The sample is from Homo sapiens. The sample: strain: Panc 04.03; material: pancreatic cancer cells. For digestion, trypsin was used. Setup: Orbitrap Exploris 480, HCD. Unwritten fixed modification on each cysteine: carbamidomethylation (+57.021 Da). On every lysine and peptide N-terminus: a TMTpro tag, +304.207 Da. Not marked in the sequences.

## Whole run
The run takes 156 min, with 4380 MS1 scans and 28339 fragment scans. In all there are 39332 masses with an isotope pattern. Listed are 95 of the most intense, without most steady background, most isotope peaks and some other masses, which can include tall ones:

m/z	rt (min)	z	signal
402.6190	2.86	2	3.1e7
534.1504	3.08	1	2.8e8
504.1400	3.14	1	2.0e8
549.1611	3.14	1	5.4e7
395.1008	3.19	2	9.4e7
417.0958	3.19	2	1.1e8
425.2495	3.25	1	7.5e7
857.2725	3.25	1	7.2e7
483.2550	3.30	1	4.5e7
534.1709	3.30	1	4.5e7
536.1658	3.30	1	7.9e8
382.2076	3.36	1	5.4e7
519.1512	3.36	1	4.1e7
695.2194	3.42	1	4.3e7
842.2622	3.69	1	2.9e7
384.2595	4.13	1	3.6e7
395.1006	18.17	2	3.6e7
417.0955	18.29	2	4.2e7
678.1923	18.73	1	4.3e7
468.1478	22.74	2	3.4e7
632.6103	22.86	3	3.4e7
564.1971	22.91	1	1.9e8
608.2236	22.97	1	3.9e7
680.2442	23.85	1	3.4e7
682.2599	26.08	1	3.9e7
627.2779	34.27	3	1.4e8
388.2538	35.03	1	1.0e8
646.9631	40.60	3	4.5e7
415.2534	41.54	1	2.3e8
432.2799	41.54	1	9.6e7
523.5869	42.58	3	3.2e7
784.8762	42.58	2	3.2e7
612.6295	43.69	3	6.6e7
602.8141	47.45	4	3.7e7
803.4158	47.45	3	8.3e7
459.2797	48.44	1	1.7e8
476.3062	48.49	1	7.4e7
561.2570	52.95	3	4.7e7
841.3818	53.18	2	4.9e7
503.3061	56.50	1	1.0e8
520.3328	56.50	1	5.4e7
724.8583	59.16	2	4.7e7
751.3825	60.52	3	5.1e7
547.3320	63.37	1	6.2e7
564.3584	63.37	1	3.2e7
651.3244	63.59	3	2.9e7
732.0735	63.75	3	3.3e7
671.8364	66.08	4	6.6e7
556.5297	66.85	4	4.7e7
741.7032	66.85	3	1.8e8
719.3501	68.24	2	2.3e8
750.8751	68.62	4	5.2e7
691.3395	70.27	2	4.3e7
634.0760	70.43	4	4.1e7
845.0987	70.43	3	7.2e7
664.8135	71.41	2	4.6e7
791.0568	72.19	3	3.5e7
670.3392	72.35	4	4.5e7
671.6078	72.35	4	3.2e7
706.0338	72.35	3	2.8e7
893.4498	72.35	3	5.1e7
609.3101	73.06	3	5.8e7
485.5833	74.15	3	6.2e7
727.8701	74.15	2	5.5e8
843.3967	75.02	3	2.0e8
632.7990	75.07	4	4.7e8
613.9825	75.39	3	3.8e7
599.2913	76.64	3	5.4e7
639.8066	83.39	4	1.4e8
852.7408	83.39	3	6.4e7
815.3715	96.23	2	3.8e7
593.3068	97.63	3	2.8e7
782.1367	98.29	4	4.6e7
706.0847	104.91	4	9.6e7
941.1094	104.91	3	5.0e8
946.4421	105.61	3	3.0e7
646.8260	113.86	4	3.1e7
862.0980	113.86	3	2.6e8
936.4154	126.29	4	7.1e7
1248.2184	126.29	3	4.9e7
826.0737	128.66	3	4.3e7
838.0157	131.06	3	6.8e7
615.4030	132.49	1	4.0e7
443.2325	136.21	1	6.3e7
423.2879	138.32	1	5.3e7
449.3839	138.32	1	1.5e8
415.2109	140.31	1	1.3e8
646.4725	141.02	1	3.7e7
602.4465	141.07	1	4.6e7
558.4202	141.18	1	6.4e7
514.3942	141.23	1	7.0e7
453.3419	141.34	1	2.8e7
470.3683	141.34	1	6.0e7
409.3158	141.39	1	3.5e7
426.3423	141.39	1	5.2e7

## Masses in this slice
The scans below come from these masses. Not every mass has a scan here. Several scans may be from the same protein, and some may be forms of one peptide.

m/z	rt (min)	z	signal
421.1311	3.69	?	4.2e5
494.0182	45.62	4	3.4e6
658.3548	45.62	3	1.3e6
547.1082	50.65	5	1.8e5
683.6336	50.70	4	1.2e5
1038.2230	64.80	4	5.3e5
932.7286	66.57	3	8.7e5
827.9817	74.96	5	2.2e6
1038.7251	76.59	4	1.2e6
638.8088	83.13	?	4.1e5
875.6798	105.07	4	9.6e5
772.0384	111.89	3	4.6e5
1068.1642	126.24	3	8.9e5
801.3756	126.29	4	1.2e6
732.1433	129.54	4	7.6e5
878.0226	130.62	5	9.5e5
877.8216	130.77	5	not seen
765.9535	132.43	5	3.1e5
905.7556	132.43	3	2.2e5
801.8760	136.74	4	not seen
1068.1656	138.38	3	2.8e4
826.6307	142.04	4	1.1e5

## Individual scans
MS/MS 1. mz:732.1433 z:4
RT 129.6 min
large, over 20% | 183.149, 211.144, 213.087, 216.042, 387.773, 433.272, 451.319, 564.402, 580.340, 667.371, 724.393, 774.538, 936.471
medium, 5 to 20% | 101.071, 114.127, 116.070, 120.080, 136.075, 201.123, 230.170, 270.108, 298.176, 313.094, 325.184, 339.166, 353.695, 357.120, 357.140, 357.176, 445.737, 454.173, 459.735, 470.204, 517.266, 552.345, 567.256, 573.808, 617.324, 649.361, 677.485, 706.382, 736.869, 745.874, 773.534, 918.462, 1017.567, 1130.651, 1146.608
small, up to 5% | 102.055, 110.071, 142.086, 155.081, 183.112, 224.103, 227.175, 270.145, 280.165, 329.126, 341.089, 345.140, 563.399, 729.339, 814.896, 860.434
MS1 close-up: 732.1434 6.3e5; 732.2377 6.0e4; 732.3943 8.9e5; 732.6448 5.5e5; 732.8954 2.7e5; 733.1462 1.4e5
Peak annotations: 774.538 = y4, 936.471 = b6, 451.319 = y1, 564.402 = y2, 183.149 = int. PL-CO, 724.393 = b4, 667.371 = b3, 216.042 = imm. Y(ph), 211.144 = int. PL, 433.272 = b1, 580.340 = b2, 387.773 = y4++, 213.087 = int. PD, 1146.608 = b8, 120.080 = imm. F, 1017.567 = y5, 677.485 = y3, 357.120 = int. LY[Phospho], 918.462 = b6-H2O, 270.108 = int. GPD, 470.204 = int. LLY[Phospho], 298.176 = int. PLS, 201.123 = int. LS, 649.361 = b3-H2O, 136.075 = imm. Y, 101.071 = imm. Q, 1130.651 = y6, 454.173 = int. LY[Phospho]P, 552.345 = a2, 313.094 = int. Y[Phospho]P-CO, 567.256 = int. LLY[Phospho]P, 706.382 = b4-H2O, 357.140 = int. SGPD, 227.175 = int. LL, 280.165 = int. PLS-H2O, 329.126 = int. LY[Phospho]-CO, 183.112 = int. LS-H2O, 155.081 = int. GP, 341.089 = int. Y[Phospho]P
Best candidate: QFSGPDPLSSTSSSLLY[Phospho]PLIK (prob. 0.95)

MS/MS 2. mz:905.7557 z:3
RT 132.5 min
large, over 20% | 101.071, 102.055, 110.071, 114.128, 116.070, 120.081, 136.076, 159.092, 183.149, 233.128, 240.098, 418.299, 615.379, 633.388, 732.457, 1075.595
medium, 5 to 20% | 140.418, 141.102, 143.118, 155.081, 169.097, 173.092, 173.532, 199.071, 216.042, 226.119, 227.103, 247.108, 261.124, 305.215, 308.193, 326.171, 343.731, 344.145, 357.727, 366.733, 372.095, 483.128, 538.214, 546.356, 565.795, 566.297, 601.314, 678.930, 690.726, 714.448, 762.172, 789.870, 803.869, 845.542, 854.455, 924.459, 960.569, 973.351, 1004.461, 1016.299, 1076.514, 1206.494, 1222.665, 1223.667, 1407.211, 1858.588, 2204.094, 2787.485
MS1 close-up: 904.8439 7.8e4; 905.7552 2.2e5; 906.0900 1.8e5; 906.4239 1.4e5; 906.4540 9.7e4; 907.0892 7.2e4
Peak annotations: 120.081 = imm. F, 136.076 = imm. Y, 732.457 = b4, 116.070 = y1, 1075.595 = b7, 101.071 = imm. Q, 102.055 = imm. E, 615.379 = b3-H2O, 633.388 = b3, 418.299 = b1, 1223.667 = b8 isotope, 226.119 = y2-H2O, 1222.665 = b8, 714.448 = b4-H2O, 960.569 = b6, 173.092 = int. TA, 845.542 = b5, 227.103 = y2-NH3, 216.042 = imm. Y(ph), 155.081 = int. TA-H2O, 344.145 = int. LDD, 546.356 = b2, 305.215 = whole tag
Best candidate: LQSVLDDFY[Phospho]TATEGQYQQQP (prob. 0.50); else LQSVLDDFYTATEGQY[Phospho]QQQP (prob. 0.20); else LQSVLDDFYT[Phospho]ATEGQYQQQP (prob. 0.10); else LQSVLDDFYTAT[Phospho]EGQYQQQP (prob. 0.05)
The peaks do not settle the modification site.

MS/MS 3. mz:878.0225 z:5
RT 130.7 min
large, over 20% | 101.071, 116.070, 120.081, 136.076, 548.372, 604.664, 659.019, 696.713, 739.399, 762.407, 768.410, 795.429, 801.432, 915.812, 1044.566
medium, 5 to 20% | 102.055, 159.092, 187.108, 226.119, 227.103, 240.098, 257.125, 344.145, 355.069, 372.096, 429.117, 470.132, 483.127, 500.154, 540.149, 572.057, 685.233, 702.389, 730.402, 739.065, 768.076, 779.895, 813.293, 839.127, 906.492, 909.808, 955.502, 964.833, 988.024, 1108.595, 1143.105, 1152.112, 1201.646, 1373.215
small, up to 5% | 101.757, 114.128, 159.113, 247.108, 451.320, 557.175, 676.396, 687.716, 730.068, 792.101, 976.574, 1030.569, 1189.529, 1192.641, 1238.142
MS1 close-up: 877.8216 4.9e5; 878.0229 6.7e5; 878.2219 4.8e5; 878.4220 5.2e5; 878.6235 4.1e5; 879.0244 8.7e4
Peak annotations: 915.812 = b18+++, 768.410 = b14+++, 120.081 = imm. F, 739.399 = b13+++, 116.070 = y1, 136.076 = imm. Y, 696.713 = b12+++, 801.432 = b15+++, 1044.566 = b12++, 101.071 = imm. Q, 659.019 = b11+++, 604.664 = b10+++, 1108.595 = b13++, 1373.215 = b18++, 839.127 = b16+++, 964.833 = b19+++, 906.492 = b10++, 1152.112 = b14++, 1201.646 = b15++, 227.103 = y2-NH3, 1143.105 = b14-H2O++, 988.024 = b11++, 344.145 = int. LDD, 226.119 = y2-H2O, 257.125 = int. QQ, 102.055 = imm. E, 187.108 = int. SV, 159.113 = int. SV-CO, 1192.641 = b15-H2O++, 676.396 = b6++
Best candidate: EKAEERPTFDYLQSVLDDFY[Phospho]TATEGQYQQQP picked at isotope +1 (prob. 0.45); else EKAEERPTFDYLQSVLDDFYTATEGQY[Phospho]QQQP picked at isotope +1 (prob. 0.40)
The peaks do not settle the modification site.

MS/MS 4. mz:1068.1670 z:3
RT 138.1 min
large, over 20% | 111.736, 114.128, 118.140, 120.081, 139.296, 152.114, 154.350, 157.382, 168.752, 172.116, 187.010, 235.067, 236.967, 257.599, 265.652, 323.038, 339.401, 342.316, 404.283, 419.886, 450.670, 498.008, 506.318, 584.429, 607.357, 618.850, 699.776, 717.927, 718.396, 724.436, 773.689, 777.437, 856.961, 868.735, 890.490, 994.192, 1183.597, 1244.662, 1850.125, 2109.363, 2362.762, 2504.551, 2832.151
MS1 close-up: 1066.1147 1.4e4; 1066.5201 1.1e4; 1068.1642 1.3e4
Peak annotations: 890.490 = b5, 724.436 = y3, 404.283 = b1, 1244.662 = y8, 120.081 = imm. F
Best candidate: VTQEQY[Phospho]ELYCEMGSTFQLCK (prob. 0.50); else VTQEQYELY[Phospho]CEMGSTFQLCK (prob. 0.10)
The peaks do not settle the modification site.

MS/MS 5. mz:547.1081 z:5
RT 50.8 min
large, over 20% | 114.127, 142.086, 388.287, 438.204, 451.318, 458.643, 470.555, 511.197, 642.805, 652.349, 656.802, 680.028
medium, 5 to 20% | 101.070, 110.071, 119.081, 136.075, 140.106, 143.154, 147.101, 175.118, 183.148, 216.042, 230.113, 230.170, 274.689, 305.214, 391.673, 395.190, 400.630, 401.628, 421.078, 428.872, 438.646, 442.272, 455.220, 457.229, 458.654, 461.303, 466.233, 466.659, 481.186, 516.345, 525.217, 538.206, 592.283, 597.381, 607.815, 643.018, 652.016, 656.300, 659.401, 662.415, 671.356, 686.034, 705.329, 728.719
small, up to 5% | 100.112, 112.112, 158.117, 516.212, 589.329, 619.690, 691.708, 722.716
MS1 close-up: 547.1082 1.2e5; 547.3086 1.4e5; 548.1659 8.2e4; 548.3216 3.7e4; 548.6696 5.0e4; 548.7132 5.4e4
Peak annotations: 656.802 = b7++, 470.555 = b8+++, 438.204 = b7+++, 652.349 = b10+++, 451.318 = y1, 274.689 = y2++, 305.214 = whole tag, 395.190 = b6+++, 101.070 = imm. Q, 705.329 = b8++, 659.401 = y3-NH3, 592.283 = b6++, 662.415 = int. KTQ, 136.075 = imm. Y, 216.042 = imm. Y(ph), 686.034 = b11+++, 442.272 = b1, 728.719 = b12+++, 110.071 = imm. H
Best candidate: HIDRNY[Phospho]EPLKTQPK (prob. 0.99)

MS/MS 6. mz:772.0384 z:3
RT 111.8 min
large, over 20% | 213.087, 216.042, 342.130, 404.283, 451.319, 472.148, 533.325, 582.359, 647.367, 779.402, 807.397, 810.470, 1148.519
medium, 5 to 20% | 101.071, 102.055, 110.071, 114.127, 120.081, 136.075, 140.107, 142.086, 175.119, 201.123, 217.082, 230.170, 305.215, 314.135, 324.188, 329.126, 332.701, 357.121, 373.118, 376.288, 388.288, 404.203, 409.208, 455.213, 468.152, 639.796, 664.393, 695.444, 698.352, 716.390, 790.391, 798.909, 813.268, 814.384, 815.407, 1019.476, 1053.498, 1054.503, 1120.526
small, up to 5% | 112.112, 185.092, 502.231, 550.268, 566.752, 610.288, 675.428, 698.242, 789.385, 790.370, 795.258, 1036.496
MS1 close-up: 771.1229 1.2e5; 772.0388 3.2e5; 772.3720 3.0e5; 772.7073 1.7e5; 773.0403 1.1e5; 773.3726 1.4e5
Peak annotations: 582.359 = y2, 807.397 = b4, 451.319 = y1, 342.130 = int. PDE, 647.367 = b3, 1148.519 = b7, 472.148 = int. LY[Phospho]D, 404.283 = b1, 533.325 = b2, 213.087 = int. PD, 779.402 = a4, 216.042 = imm. Y(ph), 810.470 = y4, 695.444 = y3, 1019.476 = b6, 305.215 = whole tag, 136.075 = imm. Y, 1054.503 = y5 isotope, 1053.498 = y5, 455.213 = int. PDEL, 813.268 = int. PDELY[Phospho]D, 357.121 = int. LY[Phospho], 102.055 = imm. E, 373.118 = int. CPD, 376.288 = a1, 329.126 = int. LY[Phospho]-CO, 1120.526 = a7, 698.242 = int. PDELY[Phospho], 185.092 = int. PD-CO, 790.370 = b4-NH3, 789.385 = b4-H2O
Best candidate: VENCPDELY[Phospho]DIMK (prob. 0.99)

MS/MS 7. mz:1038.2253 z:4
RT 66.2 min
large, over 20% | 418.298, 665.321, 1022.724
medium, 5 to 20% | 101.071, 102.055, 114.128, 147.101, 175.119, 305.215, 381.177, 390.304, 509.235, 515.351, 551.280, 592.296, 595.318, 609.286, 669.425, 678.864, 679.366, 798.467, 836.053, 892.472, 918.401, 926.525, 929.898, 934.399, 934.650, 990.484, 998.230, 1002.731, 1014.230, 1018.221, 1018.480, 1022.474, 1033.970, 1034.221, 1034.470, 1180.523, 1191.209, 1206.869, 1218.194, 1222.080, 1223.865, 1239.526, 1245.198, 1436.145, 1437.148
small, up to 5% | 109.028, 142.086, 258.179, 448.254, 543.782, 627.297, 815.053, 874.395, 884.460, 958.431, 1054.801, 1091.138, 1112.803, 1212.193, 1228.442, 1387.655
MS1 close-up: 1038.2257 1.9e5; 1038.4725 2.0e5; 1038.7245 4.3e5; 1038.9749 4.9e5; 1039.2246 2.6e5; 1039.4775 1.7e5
Peak annotations: 418.298 = b1, 665.321 = y6, 798.467 = b5, 390.304 = a1, 1034.470 = p-NH3++++ 2nd isotope, 595.318 = y16+++, 381.177 = int. PPGE, 509.235 = int. PPGEQ, 102.055 = imm. E, 305.215 = whole tag, 1033.970 = p-NH3++++, 679.366 = y12++ isotope, 1034.221 = p-NH3++++ isotope, 678.864 = y12++, 990.484 = y9, 926.525 = b6, 669.425 = b4, 101.071 = imm. Q, 175.119 = y1, 892.472 = y16++, 515.351 = b2
Best candidate: LPPGEQCEGEEDTEY[Phospho]M[Oxidation]TPSSRPLRPLDTSQSSR (prob. 0.60); else LPPGEQCEGEEDTEYM[Oxidation]T[Phospho]PSSRPLRPLDTSQSSR (prob. 0.20); else LPPGEQCEGEEDT[Phospho]EYM[Oxidation]TPSSRPLRPLDTSQSSR (prob. 0.05)
The peaks do not settle the modification site.

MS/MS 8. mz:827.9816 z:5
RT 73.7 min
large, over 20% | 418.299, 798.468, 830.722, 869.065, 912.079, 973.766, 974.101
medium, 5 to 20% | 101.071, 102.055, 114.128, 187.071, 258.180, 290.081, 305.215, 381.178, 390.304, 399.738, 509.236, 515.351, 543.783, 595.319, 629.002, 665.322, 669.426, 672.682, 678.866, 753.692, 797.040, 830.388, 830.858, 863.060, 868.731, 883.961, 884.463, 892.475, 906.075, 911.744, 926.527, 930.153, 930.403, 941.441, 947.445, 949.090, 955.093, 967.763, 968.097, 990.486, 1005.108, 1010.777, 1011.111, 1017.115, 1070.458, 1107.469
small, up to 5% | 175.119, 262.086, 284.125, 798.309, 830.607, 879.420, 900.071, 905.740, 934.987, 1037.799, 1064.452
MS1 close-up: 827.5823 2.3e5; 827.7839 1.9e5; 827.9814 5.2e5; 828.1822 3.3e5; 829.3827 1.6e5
Peak annotations: 418.299 = b1, 974.101 = y25+++ isotope, 869.065 = y22+++ isotope, 830.722 = y21+++ isotope, 973.766 = y25+++, 912.079 = y23+++ isotope, 798.468 = b5, 892.475 = y16++, 381.178 = int. PPGE, 665.322 = y6, 102.055 = imm. E, 868.731 = y22+++, 830.388 = y21+++, 669.426 = b4, 911.744 = y23+++, 509.236 = int. PPGEQ, 926.527 = b6, 595.319 = y16+++, 884.463 = y16-NH3++ isotope, 390.304 = a1, 678.866 = y12++, 101.071 = imm. Q, 753.692 = y19+++, 672.682 = y18+++, 629.002 = y17+++, 515.351 = b2, 290.081 = int. CE, 883.961 = y16-NH3++, 990.486 = y9, 305.215 = whole tag, 187.071 = int. GE, 175.119 = y1, 262.086 = int. CE-CO, 284.125 = int. PGE
Best candidate: LPPGEQCEGEEDTEY[Phospho]MTPSSRPLRPLDTSQSSR picked at isotope +2 (prob. 0.75); else LPPGEQCEGEEDTEYMT[Phospho]PSSRPLRPLDTSQSSR picked at isotope +2 (prob. 0.15); else LPPGEQCEGEEDT[Phospho]EYMTPSSRPLRPLDTSQSSR picked at isotope +2 (prob. 0.05)
The peaks do not settle the modification site.

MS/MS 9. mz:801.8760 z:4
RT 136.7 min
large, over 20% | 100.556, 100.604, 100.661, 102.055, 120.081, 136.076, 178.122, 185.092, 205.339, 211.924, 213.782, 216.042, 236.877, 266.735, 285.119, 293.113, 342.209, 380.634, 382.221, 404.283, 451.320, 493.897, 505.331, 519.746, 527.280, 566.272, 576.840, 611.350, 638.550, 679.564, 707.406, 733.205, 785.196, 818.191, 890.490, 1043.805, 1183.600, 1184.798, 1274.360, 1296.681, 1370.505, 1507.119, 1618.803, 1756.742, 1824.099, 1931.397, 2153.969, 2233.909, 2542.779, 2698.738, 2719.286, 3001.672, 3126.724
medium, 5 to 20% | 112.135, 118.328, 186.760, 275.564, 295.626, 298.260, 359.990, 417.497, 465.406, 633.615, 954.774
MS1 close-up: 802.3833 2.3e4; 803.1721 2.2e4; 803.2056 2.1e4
Peak annotations: 611.350 = y2, 451.320 = y1, 136.076 = imm. Y, 120.081 = imm. F, 890.490 = b5, 404.283 = b1, 505.331 = b2, 216.042 = imm. Y(ph), 102.055 = imm. E, 707.406 = y3-NH3
Best candidate: VTQEQYELY[Phospho]CEMGSTFQLCK picked at isotope +2 (prob. 0.60); else VTQEQY[Phospho]ELYCEMGSTFQLCK picked at isotope +2 (prob. 0.20)
The peaks do not settle the modification site.

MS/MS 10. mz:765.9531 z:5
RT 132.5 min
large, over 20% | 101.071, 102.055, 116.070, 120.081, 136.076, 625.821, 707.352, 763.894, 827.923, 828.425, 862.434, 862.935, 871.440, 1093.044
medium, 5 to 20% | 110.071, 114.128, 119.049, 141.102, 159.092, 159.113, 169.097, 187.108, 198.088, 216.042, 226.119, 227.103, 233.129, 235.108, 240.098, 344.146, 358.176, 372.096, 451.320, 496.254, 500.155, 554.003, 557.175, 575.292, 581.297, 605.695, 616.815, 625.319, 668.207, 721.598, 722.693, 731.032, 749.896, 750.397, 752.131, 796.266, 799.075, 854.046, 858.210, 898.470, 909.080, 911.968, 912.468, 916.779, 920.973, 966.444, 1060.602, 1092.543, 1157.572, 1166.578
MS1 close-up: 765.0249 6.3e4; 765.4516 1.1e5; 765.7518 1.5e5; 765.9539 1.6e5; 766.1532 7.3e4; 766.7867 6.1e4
Peak annotations: 707.352 = b9++, 625.821 = b8++, 136.076 = imm. Y, 116.070 = y1, 763.894 = b10++, 120.081 = imm. F, 828.425 = b11++ isotope, 862.935 = b12-H2O++ isotope, 827.923 = b11++, 871.440 = b12++, 101.071 = imm. Q, 1093.044 = b16++ isotope, 862.434 = b12-H2O++, 102.055 = imm. E, 920.973 = b13++, 912.468 = b13-NH3++, 216.042 = imm. Y(ph), 227.103 = y2-NH3, 344.146 = int. LDD, 1092.543 = b16++, 911.968 = b13-H2O++, 169.097 = int. SV-H2O, 187.108 = int. SV, 226.119 = y2-H2O, 500.155 = int. QY[Phospho]Q, 159.113 = int. SV-CO, 557.175 = int. GQY[Phospho]Q, 616.815 = b8-H2O++, 372.096 = int. QY[Phospho], 1157.572 = b17-NH3++
Best candidate: AEERPTFDYLQSVLDDFYTATEGQY[Phospho]QQQP picked at isotope +2 (prob. 0.45); else AEERPTFDYLQSVLDDFY[Phospho]TATEGQYQQQP picked at isotope +2 (prob. 0.40)
The peaks do not settle the modification site.

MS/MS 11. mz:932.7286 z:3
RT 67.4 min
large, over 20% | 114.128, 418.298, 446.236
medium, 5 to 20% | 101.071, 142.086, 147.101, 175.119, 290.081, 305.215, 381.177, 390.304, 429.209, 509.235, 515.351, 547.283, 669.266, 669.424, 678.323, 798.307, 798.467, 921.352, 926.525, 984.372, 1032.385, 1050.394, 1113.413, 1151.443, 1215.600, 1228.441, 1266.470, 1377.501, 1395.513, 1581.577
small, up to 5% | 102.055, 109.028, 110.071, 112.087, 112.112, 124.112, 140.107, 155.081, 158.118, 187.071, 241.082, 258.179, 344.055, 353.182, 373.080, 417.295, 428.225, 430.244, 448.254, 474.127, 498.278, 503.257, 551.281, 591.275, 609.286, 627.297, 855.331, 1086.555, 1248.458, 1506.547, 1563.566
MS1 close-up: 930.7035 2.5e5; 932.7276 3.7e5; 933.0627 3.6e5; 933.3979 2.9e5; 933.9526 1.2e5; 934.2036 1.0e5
Peak annotations: 418.298 = b1, 446.236 = y4, 547.283 = y5, 390.304 = a1, 509.235 = int. PPGEQ, 678.323 = y6, 798.467 = b5, 1266.470 = y10, 921.352 = y7, 926.525 = b6, 1151.443 = y9, 1581.577 = y13, 381.177 = int. PPGE, 515.351 = b2, 175.119 = y1, 669.424 = b4, 305.215 = whole tag, 1395.513 = y11, 429.209 = y4-NH3, 1050.394 = y8, 1032.385 = y8-H2O, 669.266 = int. PPGEQC, 290.081 = int. CE, 1215.600 = b8, 101.071 = imm. Q, 1377.501 = y11-H2O, 1248.458 = y10-H2O, 102.055 = imm. E, 373.080 = int. EY[Phospho], 428.225 = y4-H2O, 187.071 = int. GE, 1563.566 = y13-H2O, 474.127 = int. TEY[Phospho], 112.087 = imm. R-NH3, 155.081 = int. PG, 1506.547 = y12-H2O, 1086.555 = b7
Best candidate: LPPGEQCEGEEDTEY[Phospho]MTPSSR (prob. 0.99)

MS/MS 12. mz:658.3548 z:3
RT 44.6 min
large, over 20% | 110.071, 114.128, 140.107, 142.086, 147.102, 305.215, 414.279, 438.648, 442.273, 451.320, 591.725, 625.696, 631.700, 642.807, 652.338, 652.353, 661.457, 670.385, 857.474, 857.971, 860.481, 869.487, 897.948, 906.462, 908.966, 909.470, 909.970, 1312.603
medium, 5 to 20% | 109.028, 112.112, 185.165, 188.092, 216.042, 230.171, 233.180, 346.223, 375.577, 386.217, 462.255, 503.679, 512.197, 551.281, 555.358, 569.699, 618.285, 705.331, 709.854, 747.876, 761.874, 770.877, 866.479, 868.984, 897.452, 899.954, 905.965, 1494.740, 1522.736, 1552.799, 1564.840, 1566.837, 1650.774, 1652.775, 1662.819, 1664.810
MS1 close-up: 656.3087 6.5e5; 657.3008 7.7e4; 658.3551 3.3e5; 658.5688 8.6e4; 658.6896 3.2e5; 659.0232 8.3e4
Relative to scan 5, this peptide measures about 758.46 Da lighter. Recurring here: scan 5's b1, b8++ and y1.
Peak annotations: 661.457 = y3, 652.338 = y7++, 625.696 = p-H3PO4+++, 451.320 = y1, 670.385 = b3, 1312.603 = b7, 305.215 = whole tag, 652.353 = p-H2O+++, 110.071 = imm. H, 442.273 = b1, 414.279 = a1, 761.874 = b9++, 216.042 = imm. Y(ph), 705.331 = b8++, 1494.740 = a9, 1522.736 = b9, 555.358 = b2, 462.255 = b5-NH3++, 709.854 = y8++
Best candidate: HIDRNY[Phospho]EPLK (prob. 0.99)

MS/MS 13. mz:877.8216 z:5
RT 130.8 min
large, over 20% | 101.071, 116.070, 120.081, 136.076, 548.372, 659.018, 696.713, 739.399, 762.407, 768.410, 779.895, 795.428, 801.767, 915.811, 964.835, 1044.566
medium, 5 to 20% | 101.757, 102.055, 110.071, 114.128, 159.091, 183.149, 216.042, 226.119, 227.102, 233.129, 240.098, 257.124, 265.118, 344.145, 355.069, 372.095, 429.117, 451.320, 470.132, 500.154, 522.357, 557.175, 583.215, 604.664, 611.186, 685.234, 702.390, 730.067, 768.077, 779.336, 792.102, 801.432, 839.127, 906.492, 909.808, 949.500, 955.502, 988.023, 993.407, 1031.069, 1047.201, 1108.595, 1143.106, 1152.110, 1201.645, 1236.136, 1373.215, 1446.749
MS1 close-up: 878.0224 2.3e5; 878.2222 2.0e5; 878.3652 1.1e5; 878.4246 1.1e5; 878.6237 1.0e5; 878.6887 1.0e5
Peak annotations: 915.811 = b18+++, 739.399 = b13+++, 120.081 = imm. F, 116.070 = y1, 136.076 = imm. Y, 768.410 = b14+++, 696.713 = b12+++, 801.767 = b15+++ isotope, 1044.566 = b12++, 659.018 = b11+++, 964.835 = b19+++, 101.071 = imm. Q, 1108.595 = b13++, 1373.215 = b18++, 604.664 = b10+++, 1152.110 = b14++, 801.432 = b15+++, 906.492 = b10++, 839.127 = b16+++, 988.023 = b11++, 226.119 = y2-H2O, 1201.645 = b15++, 344.145 = int. LDD, 227.102 = y2-NH3, 1143.106 = b14-H2O++, 257.124 = int. QQ, 1446.749 = b19++, 216.042 = imm. Y(ph), 102.055 = imm. E
Best candidate: EKAEERPTFDYLQSVLDDFY[Phospho]TATEGQYQQQP (prob. 0.45); else EKAEERPTFDYLQSVLDDFYTATEGQY[Phospho]QQQP (prob. 0.40)
The peaks do not settle the modification site.

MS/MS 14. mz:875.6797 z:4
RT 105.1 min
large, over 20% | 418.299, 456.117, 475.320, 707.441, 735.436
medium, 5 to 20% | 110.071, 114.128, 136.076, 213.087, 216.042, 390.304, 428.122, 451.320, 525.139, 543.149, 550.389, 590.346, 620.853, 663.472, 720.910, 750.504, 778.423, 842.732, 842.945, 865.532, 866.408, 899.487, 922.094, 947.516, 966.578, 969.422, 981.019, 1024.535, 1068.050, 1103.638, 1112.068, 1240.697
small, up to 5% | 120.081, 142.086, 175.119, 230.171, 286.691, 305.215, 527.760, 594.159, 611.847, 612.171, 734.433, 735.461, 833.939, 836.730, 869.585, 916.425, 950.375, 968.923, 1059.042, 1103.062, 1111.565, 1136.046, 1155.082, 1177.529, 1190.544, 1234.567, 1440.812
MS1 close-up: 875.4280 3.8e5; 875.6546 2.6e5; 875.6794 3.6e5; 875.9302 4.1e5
Peak annotations: 735.436 = b4, 707.441 = a4, 475.320 = b2, 418.299 = b1, 456.117 = int. PDY[Phospho], 110.071 = imm. H, 451.320 = y1, 1103.638 = y7, 899.487 = y13++, 981.019 = y14++, 213.087 = int. PD, 947.516 = b6, 842.945 = y12++, 966.578 = y6, 550.389 = y2, 750.504 = y4, 620.853 = y8++, 720.910 = y10++, 136.076 = imm. Y, 216.042 = imm. Y(ph), 1024.535 = y15++, 1068.050 = y16++, 543.149 = int. PDY[Phospho]S, 1112.068 = y17++ isotope, 865.532 = y5, 922.094 = y21+++, 1240.697 = y8, 778.423 = y11++, 390.304 = a1, 663.472 = y3, 1190.544 = b7, 305.215 = whole tag, 1155.082 = y18++, 833.939 = y12-H2O++, 1103.062 = y17-NH3++, 611.847 = y8-H2O++, 1059.042 = y16-H2O++, 1440.812 = y10, 1111.565 = y17++
Best candidate: IGPYPDY[Phospho]SSSSYIEDSIHHTDSIVK picked at isotope +1 (prob. 0.99)

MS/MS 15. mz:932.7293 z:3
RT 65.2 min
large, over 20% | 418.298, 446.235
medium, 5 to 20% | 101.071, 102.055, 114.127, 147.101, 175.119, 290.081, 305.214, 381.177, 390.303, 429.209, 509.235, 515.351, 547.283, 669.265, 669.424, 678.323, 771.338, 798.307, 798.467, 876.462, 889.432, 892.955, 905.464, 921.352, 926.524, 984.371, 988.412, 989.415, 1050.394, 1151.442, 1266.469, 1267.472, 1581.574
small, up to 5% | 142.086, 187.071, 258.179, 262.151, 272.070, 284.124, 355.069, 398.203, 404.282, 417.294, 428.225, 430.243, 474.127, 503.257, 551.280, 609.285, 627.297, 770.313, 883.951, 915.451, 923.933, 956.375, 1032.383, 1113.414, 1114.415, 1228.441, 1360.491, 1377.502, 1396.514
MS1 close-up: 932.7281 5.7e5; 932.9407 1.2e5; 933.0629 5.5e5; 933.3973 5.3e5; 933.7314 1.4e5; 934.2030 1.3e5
Same precursor as scan 11, but 2 min earlier. Shared peaks include that scan's y4, y5, y6, y7, y8, y9, y10 and y13.
Peak annotations: 418.298 = b1, 446.235 = y4, 390.303 = a1, 547.283 = y5, 509.235 = int. PPGEQ, 678.323 = y6, 798.467 = b5, 921.352 = y7, 305.214 = whole tag, 381.177 = int. PPGE, 1151.442 = y9, 102.055 = imm. E, 1267.472 = y10 isotope, 1266.469 = y10, 669.424 = b4, 175.119 = y1, 101.071 = imm. Q, 926.524 = b6, 515.351 = b2, 1050.394 = y8, 290.081 = int. CE, 669.265 = int. PPGEQC, 1581.574 = y13, 429.209 = y4-NH3, 1377.502 = y11-H2O, 1032.383 = y8-H2O, 284.124 = int. PGE, 474.127 = int. TEY[Phospho], 187.071 = int. GE, 262.151 = y2, 428.225 = y4-H2O, 272.070 = int. CE-H2O
Best candidate: LPPGEQCEGEEDTEY[Phospho]MTPSSR (prob. 0.99)

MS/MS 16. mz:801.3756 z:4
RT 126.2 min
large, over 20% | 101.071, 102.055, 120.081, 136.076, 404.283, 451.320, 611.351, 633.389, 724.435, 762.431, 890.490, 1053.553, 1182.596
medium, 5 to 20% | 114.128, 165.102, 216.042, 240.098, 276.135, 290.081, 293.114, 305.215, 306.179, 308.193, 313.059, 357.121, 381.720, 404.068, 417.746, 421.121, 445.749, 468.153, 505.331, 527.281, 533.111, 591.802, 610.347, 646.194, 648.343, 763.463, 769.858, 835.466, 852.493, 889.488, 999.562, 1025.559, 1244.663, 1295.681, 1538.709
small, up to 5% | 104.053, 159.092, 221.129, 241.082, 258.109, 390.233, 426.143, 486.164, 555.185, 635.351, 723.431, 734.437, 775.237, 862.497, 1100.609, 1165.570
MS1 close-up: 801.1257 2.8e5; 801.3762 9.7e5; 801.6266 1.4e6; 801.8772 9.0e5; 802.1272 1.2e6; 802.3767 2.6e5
Peak annotations: 611.351 = y2, 890.490 = b5, 120.081 = imm. F, 724.435 = y3, 136.076 = imm. Y, 451.320 = y1, 633.389 = b3, 1182.596 = b7, 762.431 = b4, 404.283 = b1, 1053.553 = b6, 101.071 = imm. Q, 102.055 = imm. E, 505.331 = b2, 852.493 = y4, 293.114 = int. YE, 835.466 = y4-NH3, 306.179 = y2++, 1295.681 = b8, 357.121 = int. LY[Phospho], 216.042 = imm. Y(ph), 290.081 = int. CE, 276.135 = int. FQ, 999.562 = y5, 1538.709 = b9, 404.068 = int. Y[Phospho]C, 533.111 = int. Y[Phospho]CE, 1244.663 = y8, 305.215 = whole tag, 468.153 = int. ELY[Phospho]-H2O, 646.194 = int. ELY[Phospho]C, 421.121 = int. CEM, 240.098 = int. QE-H2O, 1025.559 = a6, 104.053 = imm. M, 258.109 = int. QE, 486.164 = int. ELY[Phospho], 862.497 = a5, 734.437 = a4, 1100.609 = y6, 1165.570 = b7-NH3
Best candidate: VTQEQYELY[Phospho]CEMGSTFQLCK (prob. 0.99)

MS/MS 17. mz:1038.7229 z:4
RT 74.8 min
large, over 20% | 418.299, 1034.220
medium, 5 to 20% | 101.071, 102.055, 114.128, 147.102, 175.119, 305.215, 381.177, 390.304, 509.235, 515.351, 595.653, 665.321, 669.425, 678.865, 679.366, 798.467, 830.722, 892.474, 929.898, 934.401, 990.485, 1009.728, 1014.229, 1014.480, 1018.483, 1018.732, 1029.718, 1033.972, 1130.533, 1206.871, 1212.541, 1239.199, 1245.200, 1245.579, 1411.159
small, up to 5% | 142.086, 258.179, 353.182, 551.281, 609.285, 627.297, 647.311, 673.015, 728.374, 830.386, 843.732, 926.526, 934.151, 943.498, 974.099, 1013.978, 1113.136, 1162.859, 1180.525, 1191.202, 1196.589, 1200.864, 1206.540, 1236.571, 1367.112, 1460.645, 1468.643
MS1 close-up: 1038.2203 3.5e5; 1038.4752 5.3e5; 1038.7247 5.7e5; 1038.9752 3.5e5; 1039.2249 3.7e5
Peak annotations: 418.299 = b1, 1034.220 = p-NH3++++ isotope, 665.321 = y6, 390.304 = a1, 798.467 = b5, 1033.972 = p-NH3++++, 679.366 = y12++ isotope, 381.177 = int. PPGE, 102.055 = imm. E, 669.425 = b4, 509.235 = int. PPGEQ, 305.215 = whole tag, 515.351 = b2, 990.485 = y9, 175.119 = y1, 678.865 = y12++, 101.071 = imm. Q, 892.474 = y16++, 926.526 = b6, 647.311 = y6-H2O
Best candidate: LPPGEQCEGEEDTEY[Phospho]M[Oxidation]TPSSRPLRPLDTSQSSR picked at isotope +2 (prob. 0.60); else LPPGEQCEGEEDTEYM[Oxidation]T[Phospho]PSSRPLRPLDTSQSSR picked at isotope +2 (prob. 0.20); else LPPGEQCEGEEDT[Phospho]EYM[Oxidation]TPSSRPLRPLDTSQSSR picked at isotope +2 (prob. 0.05)
The peaks do not settle the modification site.

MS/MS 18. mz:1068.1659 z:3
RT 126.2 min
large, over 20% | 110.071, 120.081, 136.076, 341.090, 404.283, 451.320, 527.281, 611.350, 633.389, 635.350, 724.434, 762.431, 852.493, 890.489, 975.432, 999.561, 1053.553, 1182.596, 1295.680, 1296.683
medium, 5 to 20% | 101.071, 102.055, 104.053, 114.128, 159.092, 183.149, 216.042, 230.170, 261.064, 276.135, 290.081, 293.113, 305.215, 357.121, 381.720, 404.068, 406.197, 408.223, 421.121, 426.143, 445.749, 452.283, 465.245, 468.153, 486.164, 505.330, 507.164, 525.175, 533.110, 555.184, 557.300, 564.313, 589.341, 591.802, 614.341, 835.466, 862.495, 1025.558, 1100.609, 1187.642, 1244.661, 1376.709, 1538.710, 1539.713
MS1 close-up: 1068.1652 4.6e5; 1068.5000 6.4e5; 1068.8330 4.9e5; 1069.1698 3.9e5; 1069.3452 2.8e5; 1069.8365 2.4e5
The same neutral mass as scan 16, in a different charge state and at about the same time. The peaks in common include that scan's b9, y1, y2, y3, y4, y5, y6 and y8.
Peak annotations: 611.350 = y2, 890.489 = b5, 1182.596 = b7, 724.434 = y3, 136.076 = imm. Y, 451.320 = y1, 1053.553 = b6, 404.283 = b1, 762.431 = b4, 1296.683 = b8 isotope, 852.493 = y4, 1295.680 = b8, 633.389 = b3, 120.081 = imm. F, 999.561 = y5, 290.081 = int. CE, 357.121 = int. LY[Phospho], 102.055 = imm. E, 293.113 = int. YE, 1244.661 = y8, 216.042 = imm. Y(ph), 101.071 = imm. Q, 1539.713 = b9 isotope, 835.466 = y4-NH3, 505.330 = b2, 1538.710 = b9, 276.135 = int. FQ, 305.215 = whole tag, 404.068 = int. Y[Phospho]C, 1100.609 = y6, 468.153 = int. ELY[Phospho]-H2O, 1187.642 = y7, 533.110 = int. Y[Phospho]CE, 862.495 = a5, 421.121 = int. CEM, 1025.558 = a6, 104.053 = imm. M, 486.164 = int. ELY[Phospho], 406.197 = int. YEL
Best candidate: VTQEQYELY[Phospho]CEMGSTFQLCK (prob. 0.99)

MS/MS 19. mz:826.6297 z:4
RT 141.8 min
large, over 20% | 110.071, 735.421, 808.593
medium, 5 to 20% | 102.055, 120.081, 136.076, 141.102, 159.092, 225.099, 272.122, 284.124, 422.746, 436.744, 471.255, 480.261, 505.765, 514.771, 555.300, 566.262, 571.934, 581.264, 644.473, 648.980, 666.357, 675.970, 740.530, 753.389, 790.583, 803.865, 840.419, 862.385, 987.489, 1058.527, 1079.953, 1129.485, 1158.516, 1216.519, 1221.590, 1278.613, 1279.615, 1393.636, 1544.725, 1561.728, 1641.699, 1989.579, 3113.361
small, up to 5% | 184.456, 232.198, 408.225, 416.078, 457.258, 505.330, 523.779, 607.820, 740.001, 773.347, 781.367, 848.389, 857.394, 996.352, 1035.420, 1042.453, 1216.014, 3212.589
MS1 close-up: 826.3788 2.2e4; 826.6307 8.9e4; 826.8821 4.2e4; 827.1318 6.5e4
Peak annotations: 110.071 = imm. H, 735.421 = b4, 1058.527 = y9, 1561.728 = y14, 987.489 = y8, 840.419 = y7, 1279.615 = y11 isotope, 514.771 = b7-H2O++, 480.261 = b6++, 136.076 = imm. Y, 436.744 = b5++, 284.124 = int. PAD, 102.055 = imm. E, 1216.519 = y21++ isotope, 120.081 = imm. F, 1278.613 = y11, 753.389 = y6, 1158.516 = b18++, 471.255 = b6-H2O++, 581.264 = b12+++, 1393.636 = y12, 225.099 = int. HS, 666.357 = y5, 1221.590 = y10, 862.385 = b12-H2O++, 781.367 = y14++, 523.779 = b7++, 505.330 = b2, 607.820 = b9-H2O++, 1216.014 = y21++
Best candidate: LSTEHSSVSEY[Phospho]HPADGYAFSSNIYTR picked at isotope +1 (prob. 0.65); else LSTEHS[Phospho]SVSEYHPADGYAFSSNIYTR picked at isotope +1 (prob. 0.15); else LSTEHSS[Phospho]VSEYHPADGYAFSSNIYTR picked at isotope +1 (prob. 0.10); else LSTEHSSVS[Phospho]EYHPADGYAFSSNIYTR picked at isotope +1 (prob. 0.05)
The peaks do not settle the modification site.

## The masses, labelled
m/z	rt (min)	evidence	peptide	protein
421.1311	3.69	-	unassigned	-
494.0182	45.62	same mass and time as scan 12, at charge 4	HIDRNY[Phospho]EPLK	EPS8
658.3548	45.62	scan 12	HIDRNY[Phospho]EPLK	EPS8
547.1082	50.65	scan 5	HIDRNY[Phospho]EPLKTQPK	EPS8
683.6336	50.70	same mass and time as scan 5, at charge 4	HIDRNY[Phospho]EPLKTQPK	EPS8
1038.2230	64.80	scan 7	LPPGEQCEGEEDTEY[Phospho]M[Oxidation]TPSSRPLRPLDTSQSSR (site uncertain)	CBL
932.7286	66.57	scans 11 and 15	LPPGEQCEGEEDTEY[Phospho]MTPSSR	CBL
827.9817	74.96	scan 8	LPPGEQCEGEEDTEY[Phospho]MTPSSRPLRPLDTSQSSR picked at isotope +2 (site uncertain)	CBL
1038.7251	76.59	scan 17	LPPGEQCEGEEDTEY[Phospho]M[Oxidation]TPSSRPLRPLDTSQSSR picked at isotope +2 (site uncertain)	CBL
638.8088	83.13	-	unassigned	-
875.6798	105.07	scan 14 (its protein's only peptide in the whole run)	IGPYPDY[Phospho]SSSSYIEDSIHHTDSIVK picked at isotope +1	BMPR2 (rests on one peptide)
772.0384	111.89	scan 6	VENCPDELY[Phospho]DIMK	LYN
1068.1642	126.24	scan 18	VTQEQYELY[Phospho]CEMGSTFQLCK	CBL (or a close relative)
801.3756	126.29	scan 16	VTQEQYELY[Phospho]CEMGSTFQLCK	CBL (or a close relative)
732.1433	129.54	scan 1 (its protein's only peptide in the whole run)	QFSGPDPLSSTSSSLLY[Phospho]PLIK	BMPR2 (rests on one peptide)
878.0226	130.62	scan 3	EKAEERPTFDYLQSVLDDFY[Phospho]TATEGQYQQQP picked at isotope +1 (site uncertain)	LYN
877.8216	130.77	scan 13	EKAEERPTFDYLQSVLDDFY[Phospho]TATEGQYQQQP (site uncertain)	LYN
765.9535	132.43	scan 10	AEERPTFDYLQSVLDDFYTATEGQY[Phospho]QQQP picked at isotope +2 (site uncertain)	LYN
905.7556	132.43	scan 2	LQSVLDDFY[Phospho]TATEGQYQQQP (site uncertain)	LYN
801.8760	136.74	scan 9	VTQEQYELY[Phospho]CEMGSTFQLCK picked at isotope +2 (uncertain)	CBL (or a close relative), if the peptide is right
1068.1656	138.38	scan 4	VTQEQY[Phospho]ELYCEMGSTFQLCK (uncertain)	CBL (or a close relative), if the peptide is right
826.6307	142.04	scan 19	LSTEHSSVSEY[Phospho]HPADGYAFSSNIYTR picked at isotope +1 (site uncertain)	EPS8

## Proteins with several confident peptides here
- Scans 1 and 14: 2 peptides of Bone morphogenetic protein receptor type-2 (BMPR2, Q13873). These scans cover residues 540-564 and 692-712 of its 1038 residues.
- Scans 2, 3, 6, 10 and 13: 4 peptides of Tyrosine-protein kinase Lyn (LYN, P07948). These scans cover residues 465-477 and 482-512 of its 512 residues.
- Scans 5, 12 and 19: 3 peptides of Epidermal growth factor receptor kinase substrate 8 (EPS8, Q12929). These scans cover residues 475-500 and 520-533 of its 822 residues.
- Scans 7, 8, 11, 15, 16, 17 and 18: 3 peptides of E3 ubiquitin-protein ligase CBL (CBL, P22681). These scans cover residues 363-382 and 686-718 of its 906 residues. 1 of the peptides could also come from a close relative. Scans 4 and 9 may belong here too.